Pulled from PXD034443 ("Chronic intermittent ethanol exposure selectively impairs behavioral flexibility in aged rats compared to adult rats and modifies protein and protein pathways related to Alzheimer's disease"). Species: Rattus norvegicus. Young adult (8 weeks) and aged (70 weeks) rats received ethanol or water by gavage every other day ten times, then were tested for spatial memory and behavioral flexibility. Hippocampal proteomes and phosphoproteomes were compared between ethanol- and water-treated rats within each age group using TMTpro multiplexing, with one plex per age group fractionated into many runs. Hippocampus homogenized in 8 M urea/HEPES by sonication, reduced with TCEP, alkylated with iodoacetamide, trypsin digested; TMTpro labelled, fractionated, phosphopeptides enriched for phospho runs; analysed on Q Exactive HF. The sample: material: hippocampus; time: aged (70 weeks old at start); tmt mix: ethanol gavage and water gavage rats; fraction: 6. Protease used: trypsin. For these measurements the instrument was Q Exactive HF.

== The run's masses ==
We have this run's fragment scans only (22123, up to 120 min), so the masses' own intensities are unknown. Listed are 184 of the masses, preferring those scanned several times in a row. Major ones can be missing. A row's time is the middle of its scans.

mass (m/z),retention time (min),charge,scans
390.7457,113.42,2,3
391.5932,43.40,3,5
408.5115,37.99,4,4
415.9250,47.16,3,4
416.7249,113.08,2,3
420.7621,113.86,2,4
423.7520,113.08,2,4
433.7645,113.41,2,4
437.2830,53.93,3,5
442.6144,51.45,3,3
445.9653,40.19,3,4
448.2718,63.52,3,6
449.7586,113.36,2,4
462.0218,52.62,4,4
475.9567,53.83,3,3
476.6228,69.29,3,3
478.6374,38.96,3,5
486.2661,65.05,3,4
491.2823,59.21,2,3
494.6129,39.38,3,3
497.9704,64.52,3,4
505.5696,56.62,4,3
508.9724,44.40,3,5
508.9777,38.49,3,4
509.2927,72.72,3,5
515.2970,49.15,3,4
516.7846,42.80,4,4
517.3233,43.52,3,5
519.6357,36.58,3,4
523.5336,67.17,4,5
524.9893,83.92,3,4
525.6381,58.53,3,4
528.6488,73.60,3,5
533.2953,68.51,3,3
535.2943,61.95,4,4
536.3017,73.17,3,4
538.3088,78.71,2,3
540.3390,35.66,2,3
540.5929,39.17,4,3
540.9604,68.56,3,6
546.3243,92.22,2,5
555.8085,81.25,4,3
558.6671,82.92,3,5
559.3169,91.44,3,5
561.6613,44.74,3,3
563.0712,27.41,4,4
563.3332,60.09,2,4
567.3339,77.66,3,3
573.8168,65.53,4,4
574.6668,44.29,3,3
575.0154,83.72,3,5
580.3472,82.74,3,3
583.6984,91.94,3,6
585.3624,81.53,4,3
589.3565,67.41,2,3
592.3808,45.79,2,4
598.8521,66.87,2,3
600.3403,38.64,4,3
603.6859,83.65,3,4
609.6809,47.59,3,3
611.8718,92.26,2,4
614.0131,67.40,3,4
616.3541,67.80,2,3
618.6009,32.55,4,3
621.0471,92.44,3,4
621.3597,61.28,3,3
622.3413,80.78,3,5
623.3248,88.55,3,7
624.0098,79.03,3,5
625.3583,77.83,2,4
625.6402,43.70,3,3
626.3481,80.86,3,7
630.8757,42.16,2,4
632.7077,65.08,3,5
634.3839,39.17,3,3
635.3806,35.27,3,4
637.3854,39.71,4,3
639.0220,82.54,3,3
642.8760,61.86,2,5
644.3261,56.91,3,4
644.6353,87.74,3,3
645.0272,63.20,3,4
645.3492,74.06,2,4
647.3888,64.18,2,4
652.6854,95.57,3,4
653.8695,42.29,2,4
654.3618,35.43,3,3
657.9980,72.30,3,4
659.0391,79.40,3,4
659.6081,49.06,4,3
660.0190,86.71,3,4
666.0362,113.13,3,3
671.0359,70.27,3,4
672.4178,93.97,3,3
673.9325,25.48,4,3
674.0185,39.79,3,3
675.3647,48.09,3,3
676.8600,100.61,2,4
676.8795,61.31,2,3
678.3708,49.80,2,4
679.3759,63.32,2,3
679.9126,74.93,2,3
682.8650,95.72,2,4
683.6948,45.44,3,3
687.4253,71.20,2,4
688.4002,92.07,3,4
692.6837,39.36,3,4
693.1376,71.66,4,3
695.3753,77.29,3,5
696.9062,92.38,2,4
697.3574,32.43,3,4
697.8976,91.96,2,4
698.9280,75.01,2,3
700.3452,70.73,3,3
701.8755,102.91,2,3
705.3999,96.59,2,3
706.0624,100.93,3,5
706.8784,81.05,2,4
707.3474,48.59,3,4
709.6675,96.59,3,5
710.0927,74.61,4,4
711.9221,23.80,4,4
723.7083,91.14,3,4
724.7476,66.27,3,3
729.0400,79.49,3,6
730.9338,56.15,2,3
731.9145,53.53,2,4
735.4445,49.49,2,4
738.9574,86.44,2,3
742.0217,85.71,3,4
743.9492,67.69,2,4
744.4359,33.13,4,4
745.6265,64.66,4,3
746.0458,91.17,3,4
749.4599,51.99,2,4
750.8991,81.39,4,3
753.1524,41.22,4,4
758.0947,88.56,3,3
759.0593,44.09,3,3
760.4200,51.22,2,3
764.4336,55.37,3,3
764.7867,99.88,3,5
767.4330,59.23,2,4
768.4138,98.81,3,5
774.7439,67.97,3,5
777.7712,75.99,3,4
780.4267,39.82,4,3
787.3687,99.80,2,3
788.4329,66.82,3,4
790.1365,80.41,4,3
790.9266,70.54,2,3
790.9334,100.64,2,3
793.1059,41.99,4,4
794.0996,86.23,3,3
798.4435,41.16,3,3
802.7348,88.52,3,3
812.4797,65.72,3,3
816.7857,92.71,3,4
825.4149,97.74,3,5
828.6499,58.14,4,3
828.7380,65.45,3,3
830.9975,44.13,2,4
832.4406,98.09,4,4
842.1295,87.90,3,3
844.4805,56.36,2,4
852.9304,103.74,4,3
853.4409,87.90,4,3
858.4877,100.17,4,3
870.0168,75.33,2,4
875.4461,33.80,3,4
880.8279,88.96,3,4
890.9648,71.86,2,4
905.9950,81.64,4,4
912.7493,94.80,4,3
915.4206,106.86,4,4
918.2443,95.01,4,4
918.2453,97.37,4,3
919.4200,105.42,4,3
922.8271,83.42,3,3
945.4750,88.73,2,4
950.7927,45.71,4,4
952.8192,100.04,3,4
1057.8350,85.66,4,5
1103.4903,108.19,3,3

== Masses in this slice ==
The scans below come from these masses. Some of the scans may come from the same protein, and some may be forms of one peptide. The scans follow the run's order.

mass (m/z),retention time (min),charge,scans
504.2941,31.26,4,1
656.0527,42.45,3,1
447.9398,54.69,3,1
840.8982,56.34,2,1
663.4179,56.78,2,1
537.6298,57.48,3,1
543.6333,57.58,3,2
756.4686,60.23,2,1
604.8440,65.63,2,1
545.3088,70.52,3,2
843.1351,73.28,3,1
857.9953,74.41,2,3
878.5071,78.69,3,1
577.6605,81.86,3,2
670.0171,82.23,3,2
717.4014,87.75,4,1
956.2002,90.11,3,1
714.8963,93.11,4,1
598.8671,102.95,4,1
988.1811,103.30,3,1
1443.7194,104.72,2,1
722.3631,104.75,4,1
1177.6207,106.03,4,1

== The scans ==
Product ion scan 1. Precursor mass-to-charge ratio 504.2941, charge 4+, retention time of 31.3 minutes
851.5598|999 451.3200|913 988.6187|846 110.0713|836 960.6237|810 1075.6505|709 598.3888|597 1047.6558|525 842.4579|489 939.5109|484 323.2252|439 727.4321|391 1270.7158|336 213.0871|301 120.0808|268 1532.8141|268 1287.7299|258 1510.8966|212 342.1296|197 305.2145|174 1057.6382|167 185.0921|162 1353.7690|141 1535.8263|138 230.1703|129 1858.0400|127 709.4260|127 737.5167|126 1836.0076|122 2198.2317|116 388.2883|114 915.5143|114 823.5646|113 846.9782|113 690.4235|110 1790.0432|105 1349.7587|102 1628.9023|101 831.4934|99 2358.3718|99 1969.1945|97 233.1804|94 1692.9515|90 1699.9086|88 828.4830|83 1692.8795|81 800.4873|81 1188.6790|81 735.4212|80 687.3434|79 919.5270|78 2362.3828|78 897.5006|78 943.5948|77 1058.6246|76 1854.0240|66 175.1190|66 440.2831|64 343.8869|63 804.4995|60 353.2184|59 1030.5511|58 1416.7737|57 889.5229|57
Ions assigned:
y1 +K(tmtpro) 451.3200
y2 +F 598.3888
y3 +E 727.4321
y4 +D 842.4579
y5 +P 939.5109
b1 +(tmtpro)-K(tmtpro) 737.5167
b2 +N 851.5598
b3 +H 988.6187
b4 +S 1075.6505
b6 +PD 1287.7299
b7 +E 1416.7737
y3-H2O 709.4260
b4-H2O 1057.6382
b4-NH3 1058.6246
a2 823.5646
a3 960.6237
a4 1047.6558
internal SP 185.0921
internal PD 213.0871
internal PDE 342.1296
immonium H 110.0713
immonium F 120.0808
whole tag 305.2145
Suggested sequence: (tmtpro)-K(tmtpro)NHSPDEFK(tmtpro) 99%

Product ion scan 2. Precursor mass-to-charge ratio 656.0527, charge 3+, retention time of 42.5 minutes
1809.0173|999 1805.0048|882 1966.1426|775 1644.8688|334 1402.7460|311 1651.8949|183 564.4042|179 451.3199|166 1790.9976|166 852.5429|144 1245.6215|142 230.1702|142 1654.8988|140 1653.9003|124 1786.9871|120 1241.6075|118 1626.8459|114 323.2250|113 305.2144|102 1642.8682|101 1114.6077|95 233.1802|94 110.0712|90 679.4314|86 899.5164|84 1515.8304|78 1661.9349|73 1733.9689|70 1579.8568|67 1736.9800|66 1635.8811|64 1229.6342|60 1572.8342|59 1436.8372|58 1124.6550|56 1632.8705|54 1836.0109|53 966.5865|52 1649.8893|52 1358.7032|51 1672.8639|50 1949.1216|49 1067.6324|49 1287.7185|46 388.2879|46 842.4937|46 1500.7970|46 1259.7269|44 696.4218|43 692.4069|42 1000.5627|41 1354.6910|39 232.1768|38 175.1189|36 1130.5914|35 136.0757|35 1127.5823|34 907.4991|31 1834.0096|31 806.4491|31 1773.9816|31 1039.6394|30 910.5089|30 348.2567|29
Ions assigned:
y1 +K(tmtpro) 451.3199
y2 +L 564.4042
y3 +D 679.4314
y4 +Y 842.4937
y5 +G 899.5164
y6 +T 1000.5627
y7 +N 1114.6077
y8 +D 1229.6342
b2 +(tmtpro)-K(tmtpro)D 852.5429
b3 +N 966.5865
b4 +T 1067.6324
b5 +G 1124.6550
b6 +Y 1287.7185
b7 +D 1402.7460
b8 +L 1515.8304
a4 1039.6394
a6 1259.7269
parent 1966.1426
immonium Y 136.0757
whole tag 305.2144
Suggested sequence: (tmtpro)-K(tmtpro)DNTGYDLK(tmtpro) 99%

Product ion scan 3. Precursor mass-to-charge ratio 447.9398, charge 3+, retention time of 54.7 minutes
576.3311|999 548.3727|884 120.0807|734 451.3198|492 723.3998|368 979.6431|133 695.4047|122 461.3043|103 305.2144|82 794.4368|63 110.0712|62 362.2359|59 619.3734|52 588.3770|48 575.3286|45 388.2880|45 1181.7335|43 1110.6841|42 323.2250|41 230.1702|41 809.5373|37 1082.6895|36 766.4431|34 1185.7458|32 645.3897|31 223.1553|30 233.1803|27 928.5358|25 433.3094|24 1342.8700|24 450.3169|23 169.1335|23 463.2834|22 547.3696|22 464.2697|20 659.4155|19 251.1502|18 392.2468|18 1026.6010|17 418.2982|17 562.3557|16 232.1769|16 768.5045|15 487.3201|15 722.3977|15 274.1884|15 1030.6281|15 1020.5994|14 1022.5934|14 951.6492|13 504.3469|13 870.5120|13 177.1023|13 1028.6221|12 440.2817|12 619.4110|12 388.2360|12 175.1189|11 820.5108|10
Ions assigned:
y1 +K(tmtpro) 451.3198
y2 +P 548.3727
y3 +A 619.4110
b1 +(tmtpro)-G 362.2359
b2 +V 461.3043
b3 +D 576.3311
b4 +F 723.3998
b5 +A 794.4368
a2 433.3094
a4 695.4047
a5 766.4431
immonium F 120.0807
whole tag 305.2144
Suggested sequence: (tmtpro)-GVDFAPK(tmtpro) 98%

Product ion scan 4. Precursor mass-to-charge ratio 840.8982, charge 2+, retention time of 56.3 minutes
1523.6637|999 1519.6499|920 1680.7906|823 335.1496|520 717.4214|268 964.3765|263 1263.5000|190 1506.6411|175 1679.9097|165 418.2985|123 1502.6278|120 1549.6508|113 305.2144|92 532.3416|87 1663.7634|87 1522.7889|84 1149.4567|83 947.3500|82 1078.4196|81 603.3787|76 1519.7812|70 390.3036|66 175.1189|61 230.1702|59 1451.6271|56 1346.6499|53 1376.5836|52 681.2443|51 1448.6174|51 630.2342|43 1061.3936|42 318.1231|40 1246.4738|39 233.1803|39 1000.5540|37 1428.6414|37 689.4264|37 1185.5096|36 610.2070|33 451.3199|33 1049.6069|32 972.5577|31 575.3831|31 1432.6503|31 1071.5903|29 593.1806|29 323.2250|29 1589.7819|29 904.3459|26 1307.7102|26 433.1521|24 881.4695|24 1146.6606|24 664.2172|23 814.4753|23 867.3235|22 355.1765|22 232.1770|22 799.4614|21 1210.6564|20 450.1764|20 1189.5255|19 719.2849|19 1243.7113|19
Ions assigned:
y1 +R 175.1189
y2 +C(cam) 335.1496
y3 +D 450.1764
y4 +C(cam) 610.2070
y5 +A 681.2443
y6 +W 867.3235
y7 +P 964.3765
y8 +N 1078.4196
y9 +A 1149.4567
y10 +N 1263.5000
b1 +(tmtpro)-L 418.2985
b2 +N 532.3416
b3 +A 603.3787
b4 +N 717.4214
b5 +P 814.4753
b6 +W 1000.5540
b7 +A 1071.5903
b9 +C(cam)D 1346.6499
y2-NH3 318.1231
y3-NH3 433.1521
y4-NH3 593.1806
y5-NH3 664.2172
y7-NH3 947.3500
y8-NH3 1061.3936
y10-NH3 1246.4738
a1 390.3036
a3 575.3831
a4 689.4264
a6 972.5577
parent 1680.7906
internal PWA 355.1765
internal PWAC(cam)D 630.2342
whole tag 305.2144
Suggested sequence: (tmtpro)-LNANPWAC(cam)DC(cam)R 99%

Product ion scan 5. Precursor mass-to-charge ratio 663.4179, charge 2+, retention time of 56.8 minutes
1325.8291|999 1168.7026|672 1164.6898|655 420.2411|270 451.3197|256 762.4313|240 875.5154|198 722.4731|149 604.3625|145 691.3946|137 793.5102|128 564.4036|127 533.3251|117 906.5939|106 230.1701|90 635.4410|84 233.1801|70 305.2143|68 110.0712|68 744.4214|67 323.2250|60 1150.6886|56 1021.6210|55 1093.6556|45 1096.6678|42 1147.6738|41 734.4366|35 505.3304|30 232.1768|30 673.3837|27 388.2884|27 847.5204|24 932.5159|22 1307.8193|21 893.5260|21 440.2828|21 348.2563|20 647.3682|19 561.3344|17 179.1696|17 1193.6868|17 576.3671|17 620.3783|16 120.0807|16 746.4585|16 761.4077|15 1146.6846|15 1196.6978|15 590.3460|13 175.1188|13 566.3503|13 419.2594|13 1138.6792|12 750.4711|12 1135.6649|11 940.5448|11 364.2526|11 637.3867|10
Ions assigned:
y1 +K(tmtpro) 451.3197
y2 +I 564.4036
y3 +A 635.4410
y4 +S 722.4731
y5 +A 793.5102
y6 +I 906.5939
b1 +(tmtpro)-D 420.2411
b2 +I 533.3251
b3 +A 604.3625
b4 +S 691.3946
b5 +A 762.4313
b6 +I 875.5154
b4-H2O 673.3837
b5-H2O 744.4214
a2 505.3304
a3 576.3671
a5 734.4366
a6 847.5204
parent 1325.8291
whole tag 305.2143
Suggested sequence: (tmtpro)-DIASAIK(tmtpro) 99%

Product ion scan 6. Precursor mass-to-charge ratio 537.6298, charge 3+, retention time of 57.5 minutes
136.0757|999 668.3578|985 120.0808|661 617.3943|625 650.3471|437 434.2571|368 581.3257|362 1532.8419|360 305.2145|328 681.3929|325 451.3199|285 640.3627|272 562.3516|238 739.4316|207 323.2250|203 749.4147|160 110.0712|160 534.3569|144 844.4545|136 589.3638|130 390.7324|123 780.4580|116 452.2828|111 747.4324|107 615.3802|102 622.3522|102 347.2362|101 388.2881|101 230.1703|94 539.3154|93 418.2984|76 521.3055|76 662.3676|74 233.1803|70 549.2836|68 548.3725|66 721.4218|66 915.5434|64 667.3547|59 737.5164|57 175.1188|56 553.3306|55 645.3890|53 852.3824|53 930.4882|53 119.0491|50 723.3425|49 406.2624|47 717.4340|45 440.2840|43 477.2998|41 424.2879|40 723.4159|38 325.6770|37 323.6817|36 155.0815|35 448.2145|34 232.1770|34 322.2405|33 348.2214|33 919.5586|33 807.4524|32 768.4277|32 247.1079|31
Ions assigned:
y1 +K(tmtpro) 451.3199
y2 +T(-h2o) 534.3569
y3 +M(ox) 681.3929
y4 +Y 844.4545
b1 +(tmtpro)-E 434.2571
b2 +F 581.3257
b3 +S 668.3578
b5 +VY 930.4882
y3-CH4SO 617.3943
y4-CH4SO 780.4580
b3-H2O 650.3471
b4-H2O 749.4147
a1 406.2624
a2 553.3306
a3 640.3627
immonium F 120.0808
immonium Y 136.0757
whole tag 305.2145
Suggested sequence: (tmtpro)-EFSVYM(ox)T(-h2o)K(tmtpro) 90%

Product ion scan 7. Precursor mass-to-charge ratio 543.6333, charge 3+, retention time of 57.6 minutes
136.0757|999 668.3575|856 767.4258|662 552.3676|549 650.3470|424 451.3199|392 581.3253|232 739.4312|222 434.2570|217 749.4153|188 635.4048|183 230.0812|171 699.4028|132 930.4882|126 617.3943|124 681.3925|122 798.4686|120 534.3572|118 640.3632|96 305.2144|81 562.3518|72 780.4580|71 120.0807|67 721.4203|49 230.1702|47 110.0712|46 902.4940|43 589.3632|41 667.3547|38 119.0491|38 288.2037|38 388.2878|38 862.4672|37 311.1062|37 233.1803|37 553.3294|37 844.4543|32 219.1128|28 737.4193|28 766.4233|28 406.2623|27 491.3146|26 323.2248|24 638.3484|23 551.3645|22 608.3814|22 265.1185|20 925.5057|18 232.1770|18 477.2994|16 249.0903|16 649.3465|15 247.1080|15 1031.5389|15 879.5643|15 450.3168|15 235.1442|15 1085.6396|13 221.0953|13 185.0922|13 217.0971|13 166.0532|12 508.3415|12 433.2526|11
Relative to scan 6, the neutral mass is about 18.01 Da heavier. Shared peaks include scan 6's b1, b2, b3, b5 and y1. Shifted by that mass: scan 6's y2 to 552.3676, y3 to 699.4028, y4 to 862.4672.
Ions assigned:
y1 +K(tmtpro) 451.3199
y2 +T 552.3676
y3 +M(ox) 699.4028
y4 +Y 862.4672
b1 +(tmtpro)-E 434.2570
b2 +F 581.3253
b3 +S 668.3575
b4 +V 767.4258
b5 +Y 930.4882
y2-H2O 534.3572
y3-CH4SO 635.4048
y3-H2O 681.3925
y4-CH4SO 798.4686
y4-H2O 844.4543
y6-NH3 1031.5389
b3-H2O 650.3470
b4-H2O 749.4153
a1 406.2623
a2 553.3294
a3 640.3632
a4 739.4312
a5 902.4940
internal M(ox)T-CO 221.0953
internal M(ox)T 249.0903
internal YM(ox) 311.1062
immonium F 120.0807
immonium Y 136.0757
whole tag 305.2144
Suggested sequence: (tmtpro)-EFSVYM(ox)TK(tmtpro) 99%

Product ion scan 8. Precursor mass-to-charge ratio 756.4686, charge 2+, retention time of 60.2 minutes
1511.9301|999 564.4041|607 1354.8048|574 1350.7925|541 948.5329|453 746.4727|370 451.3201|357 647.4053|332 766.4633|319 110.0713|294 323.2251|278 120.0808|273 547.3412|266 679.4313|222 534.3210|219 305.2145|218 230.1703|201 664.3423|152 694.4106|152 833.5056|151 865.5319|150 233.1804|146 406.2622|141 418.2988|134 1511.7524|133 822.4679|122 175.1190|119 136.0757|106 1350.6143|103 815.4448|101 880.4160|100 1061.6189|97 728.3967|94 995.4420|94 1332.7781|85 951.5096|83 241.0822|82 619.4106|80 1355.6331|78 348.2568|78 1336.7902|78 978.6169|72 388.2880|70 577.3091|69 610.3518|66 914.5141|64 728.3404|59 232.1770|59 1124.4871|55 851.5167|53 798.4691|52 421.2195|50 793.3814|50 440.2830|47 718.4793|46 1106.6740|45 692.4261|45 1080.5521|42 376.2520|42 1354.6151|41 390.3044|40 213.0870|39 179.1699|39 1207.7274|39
Ions assigned:
y1 +K(tmtpro) 451.3201
y2 +L 564.4041
y3 +N(deam) 679.4313
y4 +S 766.4633
y5 +V 865.5319
y6 +L 978.6169
y7 +Q 1106.6740
b1 +(tmtpro)-T 406.2622
b2 +Q 534.3210
b3 +L 647.4053
b4 +V 746.4727
b5 +S 833.5056
b6 +N(deam) 948.5329
b7 +L 1061.6189
a3 619.4106
a4 718.4793
parent 1511.9301
whole tag 305.2145
Suggested sequence: (tmtpro)-TQLVSN(deam)LK(tmtpro) 99%

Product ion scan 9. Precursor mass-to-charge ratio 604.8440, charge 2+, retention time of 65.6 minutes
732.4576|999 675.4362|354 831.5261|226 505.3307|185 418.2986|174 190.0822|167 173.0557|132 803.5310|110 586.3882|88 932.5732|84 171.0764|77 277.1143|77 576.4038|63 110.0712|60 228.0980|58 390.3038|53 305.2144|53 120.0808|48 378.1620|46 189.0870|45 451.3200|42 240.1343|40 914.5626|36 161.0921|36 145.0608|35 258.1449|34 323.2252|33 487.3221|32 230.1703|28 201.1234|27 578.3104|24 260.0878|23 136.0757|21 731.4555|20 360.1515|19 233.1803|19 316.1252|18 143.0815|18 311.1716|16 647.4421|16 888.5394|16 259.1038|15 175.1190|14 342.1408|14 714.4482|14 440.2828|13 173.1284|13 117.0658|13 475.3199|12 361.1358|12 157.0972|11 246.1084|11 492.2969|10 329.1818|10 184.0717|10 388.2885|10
Ions assigned:
y2 +GN 190.0822
y3 +S 277.1143
y4 +T 378.1620
b1 +(tmtpro)-I 418.2986
b2 +S 505.3307
b4 +VA 675.4362
b5 +G 732.4576
b6 +V 831.5261
b7 +T 932.5732
y2-NH3 173.0557
y3-H2O 259.1038
y3-NH3 260.0878
y4-H2O 360.1515
y4-NH3 361.1358
b2-H2O 487.3221
b3-H2O 586.3882
b5-H2O 714.4482
b7-H2O 914.5626
a1 390.3038
a3 576.4038
a4 647.4421
a6 803.5310
internal SG-CO 117.0658
internal SG 145.0608
internal GV 157.0972
internal TS-CO 161.0921
internal TS-H2O 171.0764
internal VT-CO 173.1284
internal TS 189.0870
internal VT 201.1234
internal TSG-H2O 228.0980
internal SVA-H2O 240.1343
internal TSG 246.1084
internal SVA 258.1449
internal AGVT 329.1818
whole tag 305.2144
Suggested sequence: (tmtpro)-ISVAGVTSGN 99%

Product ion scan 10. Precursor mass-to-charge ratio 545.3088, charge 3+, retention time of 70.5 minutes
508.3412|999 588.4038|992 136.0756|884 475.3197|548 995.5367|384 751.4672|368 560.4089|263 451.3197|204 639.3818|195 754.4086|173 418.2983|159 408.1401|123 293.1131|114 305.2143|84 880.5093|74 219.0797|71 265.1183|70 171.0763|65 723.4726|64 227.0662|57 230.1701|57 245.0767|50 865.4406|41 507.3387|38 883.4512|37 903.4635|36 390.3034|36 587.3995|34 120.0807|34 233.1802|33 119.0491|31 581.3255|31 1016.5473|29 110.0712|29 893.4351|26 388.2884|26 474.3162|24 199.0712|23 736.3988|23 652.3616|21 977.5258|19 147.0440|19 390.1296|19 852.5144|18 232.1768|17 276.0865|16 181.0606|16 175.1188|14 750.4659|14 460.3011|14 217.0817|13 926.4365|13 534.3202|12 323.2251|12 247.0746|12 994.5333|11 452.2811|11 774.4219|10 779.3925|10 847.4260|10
Ions assigned:
y1 +K(tmtpro) 451.3197
y2 +G 508.3412
y3 +M 639.3818
y4 +D 754.4086
y5 +E 883.4512
b1 +(tmtpro)-L 418.2983
b2 +G 475.3197
b3 +I 588.4038
b4 +Y 751.4672
b5 +E 880.5093
b6 +D 995.5367
y4-H2O 736.3988
y5-H2O 865.4406
b6-H2O 977.5258
a1 390.3034
a3 560.4089
a4 723.4726
a5 852.5144
internal ED-CO 217.0817
internal DM-CO 219.0797
internal ED-H2O 227.0662
internal ED 245.0767
internal DM 247.0746
internal YE-CO 265.1183
internal YE 293.1131
internal YED-H2O 390.1296
internal YED 408.1401
immonium Y 136.0756
whole tag 305.2143
Suggested sequence: (tmtpro)-LGIYEDMGK(tmtpro) 99%

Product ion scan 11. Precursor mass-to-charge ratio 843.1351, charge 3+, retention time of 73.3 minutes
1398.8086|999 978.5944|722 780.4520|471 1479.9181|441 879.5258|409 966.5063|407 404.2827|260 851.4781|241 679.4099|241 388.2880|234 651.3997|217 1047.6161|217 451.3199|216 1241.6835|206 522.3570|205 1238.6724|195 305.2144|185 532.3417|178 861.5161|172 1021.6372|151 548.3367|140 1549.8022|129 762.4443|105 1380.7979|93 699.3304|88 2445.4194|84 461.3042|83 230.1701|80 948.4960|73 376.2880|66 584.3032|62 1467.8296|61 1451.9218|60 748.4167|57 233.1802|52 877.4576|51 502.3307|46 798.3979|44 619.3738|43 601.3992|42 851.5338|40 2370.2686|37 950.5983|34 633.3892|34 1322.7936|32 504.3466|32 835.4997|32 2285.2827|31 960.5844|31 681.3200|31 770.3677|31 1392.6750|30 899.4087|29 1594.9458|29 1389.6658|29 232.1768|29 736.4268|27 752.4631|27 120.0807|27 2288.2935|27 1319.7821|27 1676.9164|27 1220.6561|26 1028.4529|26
Ions assigned:
y1 +K(tmtpro) 451.3199
y2 +A 522.3570
y3 +E 651.3997
y5 +AE 851.4781
y6 +D 966.5063
y7 +K(tmtpro) 1398.8086
y8 +C(triox) 1549.8022
b1 +(tmtpro)-V 404.2827
b2 +G 461.3042
b3 +A 532.3417
b4 +F 679.4099
b5 +T 780.4520
b6 +V 879.5258
b7 +V 978.5944
b10 +C(triox)K(tmtpro)D 1676.9164
y3-H2O 633.3892
y6-H2O 948.4960
y7-H2O 1380.7979
b5-H2O 762.4443
b6-H2O 861.5161
b7-H2O 960.5844
a1 376.2880
a3 504.3466
a5 752.4631
a6 851.5338
a7 950.5983
internal K(tmtpro)D 548.3367
internal C(triox)K(tmtpro) 584.3032
internal K(tmtpro)DA 619.3738
internal C(triox)K(tmtpro)D 699.3304
internal K(tmtpro)DAE 748.4167
internal C(triox)K(tmtpro)DA 770.3677
internal VC(triox)K(tmtpro)D 798.3979
immonium F 120.0807
whole tag 305.2144
Suggested sequence: (tmtpro)-VGAFTVVC(triox)K(tmtpro)DAEEAK(tmtpro) 90%

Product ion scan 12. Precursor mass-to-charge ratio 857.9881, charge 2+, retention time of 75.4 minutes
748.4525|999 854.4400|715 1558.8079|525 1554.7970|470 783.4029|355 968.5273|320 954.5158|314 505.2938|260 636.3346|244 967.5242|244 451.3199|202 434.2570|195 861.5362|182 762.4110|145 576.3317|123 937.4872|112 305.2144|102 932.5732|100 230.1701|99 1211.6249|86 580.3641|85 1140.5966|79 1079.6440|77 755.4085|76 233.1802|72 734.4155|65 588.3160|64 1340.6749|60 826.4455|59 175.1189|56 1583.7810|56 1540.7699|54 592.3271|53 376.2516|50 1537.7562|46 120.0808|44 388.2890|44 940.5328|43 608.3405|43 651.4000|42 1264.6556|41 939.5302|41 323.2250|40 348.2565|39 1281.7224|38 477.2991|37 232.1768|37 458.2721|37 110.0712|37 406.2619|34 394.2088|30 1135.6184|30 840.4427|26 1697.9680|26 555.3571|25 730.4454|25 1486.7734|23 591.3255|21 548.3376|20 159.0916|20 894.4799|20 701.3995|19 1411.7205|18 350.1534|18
Ions assigned:
y1 +K(tmtpro) 451.3199
y2 +E 580.3641
y3 +A 651.4000
y4 +P 748.4525
y5 +L 861.5362
y6 +A 932.5732
y7 +F 1079.6440
y9 +AM 1281.7224
b1 +(tmtpro)-E 434.2570
b2 +A 505.2938
b3 +M 636.3346
b4 +F 783.4029
b5 +A 854.4400
b6 +L 967.5242
b8 +PA 1135.6184
b9 +E 1264.6556
y4-H2O 730.4454
y6-NH3++ 458.2721
a1 406.2619
a2 477.2991
a3 608.3405
a4 755.4085
a5 826.4455
a6 939.5302
internal AMF 350.1534
immonium F 120.0808
whole tag 305.2144
a6 isotope 940.5328
Suggested sequence: (tmtpro)-EAMFALPAEK(tmtpro) 99%
Probable co-eluting peptide: (tmtpro)-AEAWPPAQISWR [z=2] - y1 175.1189, b3 576.3317, b4 762.4110, y8 954.5158, y9 1140.5966, y10 1211.6249, y11 1340.6749

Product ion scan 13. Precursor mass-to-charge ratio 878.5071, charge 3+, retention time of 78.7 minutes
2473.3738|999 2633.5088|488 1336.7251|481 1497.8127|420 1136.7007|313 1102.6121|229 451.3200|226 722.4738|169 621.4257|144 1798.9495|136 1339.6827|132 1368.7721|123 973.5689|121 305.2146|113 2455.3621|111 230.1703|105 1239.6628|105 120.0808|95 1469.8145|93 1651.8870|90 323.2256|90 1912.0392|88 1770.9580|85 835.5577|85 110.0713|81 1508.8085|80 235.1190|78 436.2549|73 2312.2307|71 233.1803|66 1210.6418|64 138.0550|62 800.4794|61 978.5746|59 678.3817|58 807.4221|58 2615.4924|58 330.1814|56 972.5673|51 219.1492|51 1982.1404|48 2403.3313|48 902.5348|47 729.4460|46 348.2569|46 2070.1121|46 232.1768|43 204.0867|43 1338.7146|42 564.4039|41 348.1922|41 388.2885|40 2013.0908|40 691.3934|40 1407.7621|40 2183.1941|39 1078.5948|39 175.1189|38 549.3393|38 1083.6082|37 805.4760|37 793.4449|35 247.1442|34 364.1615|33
Ions assigned:
y1 +K(tmtpro) 451.3200
y2 +L 564.4039
y3 +G 621.4257
y4 +T 722.4738
y5 +L 835.5577
y8 +PGF 1136.7007
y12++ 978.5746
b1 +(tmtpro)-M 436.2549
b2 +L 549.3393
b3 +E 678.3817
b4 +E 807.4221
b6 +K(tmtpro)E 1368.7721
b7 +E 1497.8127
b9 +PG 1651.8870
b10 +F 1798.9495
b11 +L 1912.0392
b12 +T 2013.0908
b13 +G 2070.1121
b14 +L 2183.1941
a7 1469.8145
a10 1770.9580
parent 2633.5088
internal EEK(tmtpro) 691.3934
immonium F 120.0808
whole tag 305.2146
Suggested sequence: (tmtpro)-MLEEK(tmtpro)EEPGFLTGLK(tmtpro) 99%

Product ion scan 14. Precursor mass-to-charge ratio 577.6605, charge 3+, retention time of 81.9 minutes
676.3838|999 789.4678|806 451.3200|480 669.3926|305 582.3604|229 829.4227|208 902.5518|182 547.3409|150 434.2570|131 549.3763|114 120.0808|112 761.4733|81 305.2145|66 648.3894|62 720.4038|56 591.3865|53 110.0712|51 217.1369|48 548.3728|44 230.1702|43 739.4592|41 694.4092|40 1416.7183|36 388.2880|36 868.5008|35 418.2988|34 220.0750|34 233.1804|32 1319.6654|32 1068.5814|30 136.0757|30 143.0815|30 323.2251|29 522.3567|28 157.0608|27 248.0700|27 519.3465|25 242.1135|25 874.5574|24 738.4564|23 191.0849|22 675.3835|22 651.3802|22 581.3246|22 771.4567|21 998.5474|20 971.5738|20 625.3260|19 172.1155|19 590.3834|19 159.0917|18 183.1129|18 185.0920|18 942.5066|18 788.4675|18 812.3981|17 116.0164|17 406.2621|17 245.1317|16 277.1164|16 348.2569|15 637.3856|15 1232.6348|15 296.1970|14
Ions assigned:
y1 +K(tmtpro) 451.3200
y2 +M 582.3604
y3 +S 669.3926
y4 +C(cam) 829.4227
y5 +L 942.5066
b1 +(tmtpro)-E 434.2570
b2 +L 547.3409
b3 +E 676.3838
b4 +L 789.4678
b5 +L 902.5518
y3-H2O 651.3802
y4-NH3 812.3981
b4-H2O 771.4567
a1 406.2621
a2 519.3465
a3 648.3894
a4 761.4733
a5 874.5574
internal C(cam)S-CO 220.0750
internal C(cam)S 248.0700
whole tag 305.2145
Suggested sequence: (tmtpro)-ELELLC(cam)SMK(tmtpro) 99%

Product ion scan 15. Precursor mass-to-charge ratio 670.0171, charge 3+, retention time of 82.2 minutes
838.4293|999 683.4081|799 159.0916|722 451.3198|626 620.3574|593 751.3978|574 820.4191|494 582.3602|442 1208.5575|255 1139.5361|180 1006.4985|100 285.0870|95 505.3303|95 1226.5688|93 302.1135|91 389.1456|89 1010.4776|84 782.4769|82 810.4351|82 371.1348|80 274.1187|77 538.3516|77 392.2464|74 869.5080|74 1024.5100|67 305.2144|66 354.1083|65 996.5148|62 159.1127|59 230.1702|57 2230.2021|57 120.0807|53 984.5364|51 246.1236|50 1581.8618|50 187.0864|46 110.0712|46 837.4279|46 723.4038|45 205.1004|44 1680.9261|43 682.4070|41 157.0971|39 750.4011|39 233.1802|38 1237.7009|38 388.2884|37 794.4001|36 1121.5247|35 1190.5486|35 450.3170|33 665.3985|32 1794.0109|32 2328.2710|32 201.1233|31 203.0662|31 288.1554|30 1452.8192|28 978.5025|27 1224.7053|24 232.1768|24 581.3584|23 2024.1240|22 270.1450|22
Ions assigned:
y1 +K(tmtpro) 451.3198
y2 +M 582.3602
y3 +T 683.4081
y4 +V 782.4769
y5 +S 869.5080
y6 +D 984.5364
b1 +(tmtpro)-S 392.2464
b2 +I 505.3303
b3 +D 620.3574
b4 +M 751.3978
b5 +S 838.4293
b6 +W 1024.5100
b7 +D 1139.5361
b8 +S 1226.5688
y3-H2O 665.3985
b5-H2O 820.4191
b6-H2O 1006.4985
b7-H2O 1121.5247
b8-H2O 1208.5575
a4 723.4038
a5 810.4351
a6 996.5148
internal VT 201.1233
internal DS 203.0662
internal SW-CO 246.1236
internal SVT-H2O 270.1450
internal SW 274.1187
internal SVT 288.1554
internal WD 302.1135
internal SWD-H2O 371.1348
internal SWD 389.1456
immonium W 159.0916
whole tag 305.2144
Suggested sequence: (tmtpro)-SIDMSWDSVTMK(tmtpro) 99%

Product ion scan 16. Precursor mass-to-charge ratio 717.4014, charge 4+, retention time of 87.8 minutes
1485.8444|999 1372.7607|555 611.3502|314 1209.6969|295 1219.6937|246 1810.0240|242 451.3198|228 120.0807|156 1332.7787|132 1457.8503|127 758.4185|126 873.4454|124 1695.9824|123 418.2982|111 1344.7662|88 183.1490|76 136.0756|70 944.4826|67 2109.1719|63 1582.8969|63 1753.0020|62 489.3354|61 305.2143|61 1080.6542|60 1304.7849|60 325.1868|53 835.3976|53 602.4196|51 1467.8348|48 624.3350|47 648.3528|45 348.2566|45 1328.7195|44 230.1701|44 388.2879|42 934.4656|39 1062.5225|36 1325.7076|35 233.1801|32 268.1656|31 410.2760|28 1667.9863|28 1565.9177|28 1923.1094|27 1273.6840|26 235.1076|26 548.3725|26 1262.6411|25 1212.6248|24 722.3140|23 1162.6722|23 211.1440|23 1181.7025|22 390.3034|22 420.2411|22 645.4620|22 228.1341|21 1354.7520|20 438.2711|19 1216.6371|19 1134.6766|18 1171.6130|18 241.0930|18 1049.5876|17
Ions assigned:
y1 +K(tmtpro) 451.3198
y2 +C(cam) 611.3502
y3 +F 758.4185
y4 +D 873.4454
y5 +A 944.4826
y8 +GGL 1171.6130
b1 +(tmtpro)-N(deam) 420.2411
b3 +LD 648.3528
b4 +K(tmtpro) 1080.6542
b5 +E 1209.6969
b6 +Y 1372.7607
b7 +L 1485.8444
b8 +P 1582.8969
b9 +I 1695.9824
b10 +G 1753.0020
b11 +G 1810.0240
b12 +L 1923.1094
b14 +AD 2109.1719
b6-H2O 1354.7520
b7-H2O 1467.8348
a5 1181.7025
a6 1344.7662
a7 1457.8503
a9 1667.9863
internal LP-CO 183.1490
internal LP 211.1440
internal IGG 228.1341
internal PIG 268.1656
internal PIGG 325.1868
internal PIGGL 438.2711
immonium F 120.0807
immonium Y 136.0756
whole tag 305.2143
Suggested sequence: (tmtpro)-N(deam)LDK(tmtpro)EYLPIGGLADFC(cam)K(tmtpro) 99%

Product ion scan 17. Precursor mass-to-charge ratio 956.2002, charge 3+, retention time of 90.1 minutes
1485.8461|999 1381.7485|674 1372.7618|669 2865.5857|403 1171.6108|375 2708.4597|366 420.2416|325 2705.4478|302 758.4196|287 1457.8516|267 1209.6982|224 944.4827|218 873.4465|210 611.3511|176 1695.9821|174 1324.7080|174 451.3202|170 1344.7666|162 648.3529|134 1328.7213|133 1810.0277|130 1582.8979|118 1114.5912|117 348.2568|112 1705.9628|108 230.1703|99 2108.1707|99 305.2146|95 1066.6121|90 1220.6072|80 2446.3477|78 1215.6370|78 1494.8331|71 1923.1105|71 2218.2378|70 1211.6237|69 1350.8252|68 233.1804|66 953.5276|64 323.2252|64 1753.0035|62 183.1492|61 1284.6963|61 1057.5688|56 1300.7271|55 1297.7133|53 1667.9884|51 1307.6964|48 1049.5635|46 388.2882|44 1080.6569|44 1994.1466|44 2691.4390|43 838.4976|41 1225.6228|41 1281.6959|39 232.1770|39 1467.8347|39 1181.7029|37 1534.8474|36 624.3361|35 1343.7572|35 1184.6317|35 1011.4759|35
Same neutral mass as scan 16, in a different charge state, but 2 min later. Shared peaks include scan 16's b11, b12, y1, y2, y3, y4, y5 and y8.
Ions assigned:
y1 +K(tmtpro) 451.3202
y2 +C(cam) 611.3511
y3 +F 758.4196
y4 +D 873.4465
y5 +A 944.4827
y6 +L 1057.5688
y7 +G 1114.5912
y8 +G 1171.6108
y9 +I 1284.6963
y10 +P 1381.7485
y11 +L 1494.8331
b1 +(tmtpro)-N(deam) 420.2416
b3 +LD 648.3529
b4 +K(tmtpro) 1080.6569
b5 +E 1209.6982
b6 +Y 1372.7618
b7 +L 1485.8461
b8 +P 1582.8979
b9 +I 1695.9821
b10 +G 1753.0035
b11 +G 1810.0277
b12 +L 1923.1105
b13 +A 1994.1466
b7-H2O 1467.8347
a5 1181.7029
a6 1344.7666
a7 1457.8516
a9 1667.9884
internal K(tmtpro)EYL 838.4976
whole tag 305.2146
Suggested sequence: (tmtpro)-N(deam)LDK(tmtpro)EYLPIGGLADFC(cam)K(tmtpro) 99%

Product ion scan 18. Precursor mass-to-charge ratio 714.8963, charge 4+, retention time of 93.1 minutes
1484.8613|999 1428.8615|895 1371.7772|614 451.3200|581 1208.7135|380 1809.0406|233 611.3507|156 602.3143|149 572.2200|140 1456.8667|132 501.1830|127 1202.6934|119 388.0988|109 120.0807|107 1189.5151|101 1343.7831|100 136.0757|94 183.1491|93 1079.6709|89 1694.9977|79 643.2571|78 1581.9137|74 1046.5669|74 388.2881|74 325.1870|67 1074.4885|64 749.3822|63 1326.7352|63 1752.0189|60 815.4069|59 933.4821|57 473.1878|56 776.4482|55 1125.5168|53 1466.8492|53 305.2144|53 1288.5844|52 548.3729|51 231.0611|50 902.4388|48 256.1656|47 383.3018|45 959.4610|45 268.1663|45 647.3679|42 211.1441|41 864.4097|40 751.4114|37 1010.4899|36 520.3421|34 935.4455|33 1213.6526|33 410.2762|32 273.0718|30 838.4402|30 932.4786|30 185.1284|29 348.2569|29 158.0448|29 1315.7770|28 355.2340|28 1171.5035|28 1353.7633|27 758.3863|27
Ions assigned:
y1 +K(tmtpro) 451.3200
y2 +C(triox) 602.3143
y3 +F 749.3822
y4 +D 864.4097
y5 +A 935.4455
b3 +(tmtpro)-NLD 647.3679
b4 +K(tmtpro) 1079.6709
b5 +E 1208.7135
b6 +Y 1371.7772
b7 +L 1484.8613
b8 +P 1581.9137
b9 +I 1694.9977
b10 +G 1752.0189
b11 +G 1809.0406
b6-H2O 1353.7633
b7-H2O 1466.8492
a6 1343.7831
a7 1456.8667
internal LP-CO 183.1491
internal LA 185.1284
internal LP 211.1441
internal PIG 268.1663
internal PIGG 325.1870
immonium F 120.0807
immonium Y 136.0757
whole tag 305.2144
Suggested sequence: (tmtpro)-NLDK(tmtpro)EYLPIGGLADFC(triox)K(tmtpro) 90%

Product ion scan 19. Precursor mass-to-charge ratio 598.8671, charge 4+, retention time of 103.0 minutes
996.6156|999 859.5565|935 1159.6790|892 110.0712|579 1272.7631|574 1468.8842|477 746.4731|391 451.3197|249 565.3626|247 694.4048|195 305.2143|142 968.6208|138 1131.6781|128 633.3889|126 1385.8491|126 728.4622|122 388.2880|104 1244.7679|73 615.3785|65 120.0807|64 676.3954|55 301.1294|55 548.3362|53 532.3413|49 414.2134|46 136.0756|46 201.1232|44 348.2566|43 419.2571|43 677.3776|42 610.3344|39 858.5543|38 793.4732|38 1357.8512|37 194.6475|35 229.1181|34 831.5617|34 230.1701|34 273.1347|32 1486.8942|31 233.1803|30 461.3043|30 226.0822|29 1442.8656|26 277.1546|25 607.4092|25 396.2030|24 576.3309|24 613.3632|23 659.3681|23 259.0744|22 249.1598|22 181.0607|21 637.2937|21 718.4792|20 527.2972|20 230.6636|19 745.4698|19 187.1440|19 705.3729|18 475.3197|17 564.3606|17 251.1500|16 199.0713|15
Ions assigned:
y1 +K(tmtpro) 451.3197
y2 +N 565.3626
y3 +E 694.4048
y4 +V 793.4732
b1 +(tmtpro)-N 419.2571
b2 +I 532.3413
b3 +T 633.3889
b4 +L 746.4731
b5 +L 859.5565
b6 +H 996.6156
b7 +Y 1159.6790
b8 +L 1272.7631
b9 +I 1385.8491
b10 +T 1486.8942
y2-NH3 548.3362
y3-H2O 676.3954
y3-NH3 677.3776
b3-H2O 615.3785
b4-H2O 728.4622
b10-H2O 1468.8842
a4 718.4792
a5 831.5617
a6 968.6208
a7 1131.6781
a8 1244.7679
a9 1357.8512
internal VE-CO 201.1232
internal VE 229.1181
internal YL-CO 249.1598
internal LH 251.1500
internal HY-CO 273.1347
internal YL 277.1546
internal HY 301.1294
internal LHY 414.2134
internal LLHY 527.2972
immonium H 110.0712
immonium Y 136.0756
whole tag 305.2143
Suggested sequence: (tmtpro)-NITLLHYLITIVENK(tmtpro) 99%

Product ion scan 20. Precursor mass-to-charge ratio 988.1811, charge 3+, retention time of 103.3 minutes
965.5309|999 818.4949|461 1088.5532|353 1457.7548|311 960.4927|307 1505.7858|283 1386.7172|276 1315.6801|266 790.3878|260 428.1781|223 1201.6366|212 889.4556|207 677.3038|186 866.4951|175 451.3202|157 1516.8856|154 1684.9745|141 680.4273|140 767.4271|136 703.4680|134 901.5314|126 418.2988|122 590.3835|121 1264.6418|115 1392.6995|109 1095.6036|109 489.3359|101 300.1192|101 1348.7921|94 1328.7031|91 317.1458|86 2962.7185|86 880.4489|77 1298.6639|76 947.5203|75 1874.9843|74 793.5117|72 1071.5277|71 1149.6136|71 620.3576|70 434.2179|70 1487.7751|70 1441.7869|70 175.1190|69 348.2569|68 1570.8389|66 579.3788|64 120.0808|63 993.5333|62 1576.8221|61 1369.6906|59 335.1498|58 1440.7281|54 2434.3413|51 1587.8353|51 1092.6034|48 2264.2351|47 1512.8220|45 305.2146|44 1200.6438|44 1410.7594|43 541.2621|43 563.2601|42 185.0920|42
Ions assigned:
y1 +R 175.1190
y2 +C(cam) 335.1498
y3 +V 434.2179
y4 +E 563.2601
y5 +N 677.3038
y6 +I 790.3878
y7 +V 889.4556
y8 +A 960.4927
y9 +Q 1088.5532
y10 +L 1201.6366
y11 +N 1315.6801
y12 +A 1386.7172
y13 +A 1457.7548
y14 +L 1570.8389
b1 +(tmtpro)-I 418.2988
b2 +A 489.3359
b3 +T 590.3835
b4 +L 703.4680
b5 +D 818.4949
b6 +M(ox) 965.5309
b8 +PS 1149.6136
b9 +D 1264.6418
b10 +Q 1392.6995
b11 +L 1505.7858
b12 +A 1576.8221
b15 +ANL 1874.9843
y9-NH3 1071.5277
y11-NH3 1298.6639
y12-NH3 1369.6906
y13-NH3 1440.7281
b6-CH4SO 901.5314
b6-H2O 947.5203
b9-CH4SO 1200.6438
b10-CH4SO 1328.7031
b11-CH4SO 1441.7869
b11-H2O 1487.7751
b12-CH4SO 1512.8220
internal PS 185.0920
internal PSD 300.1192
internal PSDQ 428.1781
internal PSDQL 541.2621
whole tag 305.2146
Suggested sequence: (tmtpro)-IATLDM(ox)PSDQLAANLQAVINEVC(cam)R 99%

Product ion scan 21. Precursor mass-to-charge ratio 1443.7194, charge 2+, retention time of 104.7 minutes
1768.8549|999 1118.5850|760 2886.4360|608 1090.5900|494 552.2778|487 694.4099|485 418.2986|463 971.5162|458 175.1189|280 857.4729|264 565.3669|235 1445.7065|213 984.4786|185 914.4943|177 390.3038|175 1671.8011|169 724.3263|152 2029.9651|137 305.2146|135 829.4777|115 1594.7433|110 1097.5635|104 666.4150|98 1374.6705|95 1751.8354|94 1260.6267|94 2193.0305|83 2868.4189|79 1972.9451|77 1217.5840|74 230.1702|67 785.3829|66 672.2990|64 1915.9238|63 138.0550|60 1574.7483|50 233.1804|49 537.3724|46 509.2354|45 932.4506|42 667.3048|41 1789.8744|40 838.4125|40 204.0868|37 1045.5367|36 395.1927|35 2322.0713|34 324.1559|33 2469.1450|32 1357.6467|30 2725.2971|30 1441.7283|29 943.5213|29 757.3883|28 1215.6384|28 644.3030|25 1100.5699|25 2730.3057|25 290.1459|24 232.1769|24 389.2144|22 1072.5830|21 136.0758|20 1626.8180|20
Ions assigned:
y1 +R 175.1189
y2 +D 290.1459
y3 +V 389.2144
y4 +Y 552.2778
y5 +D 667.3048
y6 +G 724.3263
y8 +FL 984.4786
y9 +L 1097.5635
y10 +Y 1260.6267
y11 +N 1374.6705
y12 +A 1445.7065
y13 +E 1574.7483
y14 +P 1671.8011
y15 +P 1768.8549
y16 +F 1915.9238
y17 +G 1972.9451
y18 +G 2029.9651
y19 +Y 2193.0305
y20 +E 2322.0713
y21 +F 2469.1450
b1 +(tmtpro)-L 418.2986
b2 +F 565.3669
b3 +E 694.4099
b4 +Y 857.4729
b5 +G 914.4943
b6 +G 971.5162
b7 +F 1118.5850
b8 +P 1215.6384
b10 +PE 1441.7283
b12 +AN 1626.8180
b13 +Y 1789.8744
y11-NH3 1357.6467
y15-NH3 1751.8354
b7-H2O 1100.5699
a1 390.3038
a2 537.3724
a3 666.4150
a4 829.4777
a6 943.5213
a7 1090.5900
parent 2886.4360
internal PPE 324.1559
internal PPEA 395.1927
internal PPEAN 509.2354
internal PPEANY 672.2990
immonium Y 136.0758
whole tag 305.2146
Suggested sequence: (tmtpro)-LFEYGGFPPEANYLFLGDYVDR 99%

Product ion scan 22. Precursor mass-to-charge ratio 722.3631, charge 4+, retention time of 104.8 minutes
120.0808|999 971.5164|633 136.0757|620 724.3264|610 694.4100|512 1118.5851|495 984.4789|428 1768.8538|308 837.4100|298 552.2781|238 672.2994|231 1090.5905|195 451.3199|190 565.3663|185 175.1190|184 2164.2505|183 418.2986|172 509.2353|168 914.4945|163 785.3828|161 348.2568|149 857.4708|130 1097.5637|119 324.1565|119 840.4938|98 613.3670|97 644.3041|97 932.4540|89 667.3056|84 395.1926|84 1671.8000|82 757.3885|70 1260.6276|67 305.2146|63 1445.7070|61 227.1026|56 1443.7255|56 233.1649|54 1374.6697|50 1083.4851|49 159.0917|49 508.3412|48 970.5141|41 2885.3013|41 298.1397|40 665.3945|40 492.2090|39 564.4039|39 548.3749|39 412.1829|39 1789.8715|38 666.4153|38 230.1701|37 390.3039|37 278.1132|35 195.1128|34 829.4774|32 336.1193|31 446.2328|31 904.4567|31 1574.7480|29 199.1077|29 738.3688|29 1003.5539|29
Same neutral mass as scan 21, at another charge and at about the same time. Recurring here: that scan's y8, y9, y10, y11, y12, y13, y14 and y15.
Ions assigned:
y1 +R 175.1190
y3++ +VD 195.1128
y4 +Y 552.2781
y5 +D 667.3056
y6 +G 724.3264
y7 +L 837.4100
y8 +F 984.4789
y9 +L 1097.5637
y10 +Y 1260.6276
y11 +N 1374.6697
y12 +A 1445.7070
y13 +E 1574.7480
y14 +P 1671.8000
y15 +P 1768.8538
b1 +(tmtpro)-L 418.2986
b2 +F 565.3663
b3 +E 694.4100
b4 +Y 857.4708
b5 +G 914.4945
b6 +G 971.5164
b7 +F 1118.5851
b13 1789.8715
a1 390.3039
a3 666.4153
a4 829.4774
a7 1090.5905
parent++ 1443.7255
internal PE-CO 199.1077
internal PE 227.1026
internal NY 278.1132
internal PEA 298.1397
internal PPE 324.1565
internal GDY 336.1193
internal PPEA 395.1926
internal PEAN 412.1829
internal PPEAN 509.2353
internal PPEANY 672.2994
immonium F 120.0808
immonium Y 136.0757
whole tag 305.2146
Suggested sequence: (tmtpro)-LFEYGGFPPEANYLFLGDYVDR 99%

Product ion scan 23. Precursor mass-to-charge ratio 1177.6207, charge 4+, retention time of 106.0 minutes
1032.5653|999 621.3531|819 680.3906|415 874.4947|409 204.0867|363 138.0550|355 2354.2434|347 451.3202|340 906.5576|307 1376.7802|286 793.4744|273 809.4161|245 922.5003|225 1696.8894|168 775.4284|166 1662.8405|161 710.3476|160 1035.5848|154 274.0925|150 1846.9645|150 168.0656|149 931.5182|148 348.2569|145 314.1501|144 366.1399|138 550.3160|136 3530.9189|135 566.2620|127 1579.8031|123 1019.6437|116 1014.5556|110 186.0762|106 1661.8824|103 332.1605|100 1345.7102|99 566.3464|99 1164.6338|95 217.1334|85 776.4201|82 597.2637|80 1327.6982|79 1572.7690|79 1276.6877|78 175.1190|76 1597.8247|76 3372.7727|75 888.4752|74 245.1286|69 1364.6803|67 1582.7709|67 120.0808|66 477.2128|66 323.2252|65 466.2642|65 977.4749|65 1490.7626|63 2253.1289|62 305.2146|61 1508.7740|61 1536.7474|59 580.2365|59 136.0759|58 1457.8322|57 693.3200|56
Ions assigned:
y1 +K(tmtpro) 451.3202
y2 +D 566.3464
y3 +N 680.3906
y4 +I 793.4744
y5 +L 906.5576
y6 +I 1019.6437
y9 +PME 1376.7802
y12 +GNN 1661.8824
b3 +(tmtpro)-SSA 550.3160
b4 +A 621.3531
b6 +PG 775.4284
b7 +V 874.4947
b8 +G 931.5182
b9 +T 1032.5653
b11 +PF 1276.6877
b14 +SYA 1597.8247
b15 +V 1696.8894
b9-H2O 1014.5556
b12-H2O 1345.7102
b13-H2O 1508.7740
b14-H2O 1579.8031
parent++ 2354.2434
internal PF-CO 217.1334
internal PF 245.1286
internal PFS-H2O 314.1501
internal PFS 332.1605
internal PFSYA 566.2620
internal PGQANE 597.2637
immonium F 120.0808
immonium Y 136.0759
whole tag 305.2146
Suggested sequence: (tmtpro)-SSAAPGVGTPFSYAVPGQANELVLIEWGNNPMEILINDK(tmtpro) 90%

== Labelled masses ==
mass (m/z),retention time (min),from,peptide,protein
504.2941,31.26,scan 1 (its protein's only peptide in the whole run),(tmtpro)-K(tmtpro)NHSPDEFK(tmtpro),Mecr (rests on one peptide)
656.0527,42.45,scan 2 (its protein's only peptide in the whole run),(tmtpro)-K(tmtpro)DNTGYDLK(tmtpro),D2hgdh (rests on one peptide)
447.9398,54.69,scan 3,(tmtpro)-GVDFAPK(tmtpro),Skic2
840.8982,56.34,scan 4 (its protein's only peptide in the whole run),(tmtpro)-LNANPWAC(cam)DC(cam)R,Rtn4rl2 (rests on one peptide)
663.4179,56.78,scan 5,(tmtpro)-DIASAIK(tmtpro),Pdcd10
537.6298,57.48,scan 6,(tmtpro)-EFSVYM(ox)T(-h2o)K(tmtpro),Got2
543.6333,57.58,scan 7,(tmtpro)-EFSVYM(ox)TK(tmtpro),Got2
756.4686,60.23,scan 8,(tmtpro)-TQLVSN(deam)LK(tmtpro),Got2
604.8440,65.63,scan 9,(tmtpro)-ISVAGVTSGN,Got2
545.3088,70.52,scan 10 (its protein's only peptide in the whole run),(tmtpro)-LGIYEDMGK(tmtpro),Naga (rests on one peptide)
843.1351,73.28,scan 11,(tmtpro)-VGAFTVVC(triox)K(tmtpro)DAEEAK(tmtpro),Got2
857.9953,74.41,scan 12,(tmtpro)-EAMFALPAEK(tmtpro),Daam1
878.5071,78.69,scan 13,(tmtpro)-MLEEK(tmtpro)EEPGFLTGLK(tmtpro),Hectd4
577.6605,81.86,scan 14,(tmtpro)-ELELLC(cam)SMK(tmtpro),Hectd4
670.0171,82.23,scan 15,(tmtpro)-SIDMSWDSVTMK(tmtpro),Puf60
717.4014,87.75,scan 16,(tmtpro)-N(deam)LDK(tmtpro)EYLPIGGLADFC(cam)K(tmtpro),Got2
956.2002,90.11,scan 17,(tmtpro)-N(deam)LDK(tmtpro)EYLPIGGLADFC(cam)K(tmtpro),Got2
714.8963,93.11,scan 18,(tmtpro)-NLDK(tmtpro)EYLPIGGLADFC(triox)K(tmtpro),Got2
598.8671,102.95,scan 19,(tmtpro)-NITLLHYLITIVENK(tmtpro),Daam1
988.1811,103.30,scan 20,(tmtpro)-IATLDM(ox)PSDQLAANLQAVINEVC(cam)R,Mrpl1
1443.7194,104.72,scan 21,(tmtpro)-LFEYGGFPPEANYLFLGDYVDR,Ppp1cb
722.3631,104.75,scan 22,(tmtpro)-LFEYGGFPPEANYLFLGDYVDR,Ppp1cb
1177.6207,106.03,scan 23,(tmtpro)-SSAAPGVGTPFSYAVPGQANELVLIEWGNNPMEILINDK(tmtpro),Nptx1

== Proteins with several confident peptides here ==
- Scans 6, 7, 8, 9, 11, 16, 17 and 18: 5 peptides of Aspartate aminotransferase, mitochondrial (Got2, P00507). These scans cover residues 91-107, 288-302, 356-363, 397-404 and 408-417 of its 430 residues.
- Scans 12 and 19: 2 peptides of Disheveled-associated activator of morphogenesis 1 (Daam1, A0A8I6GM04). These scans cover residues 72-81 and 853-867 of its 1078 residues.
- Scans 13 and 14: 2 peptides of HECT domain E3 ubiquitin protein ligase 4 (Hectd4, A0A8I5ZZM0). These scans cover residues 1128-1142 and 1505-1513 of its 4506 residues.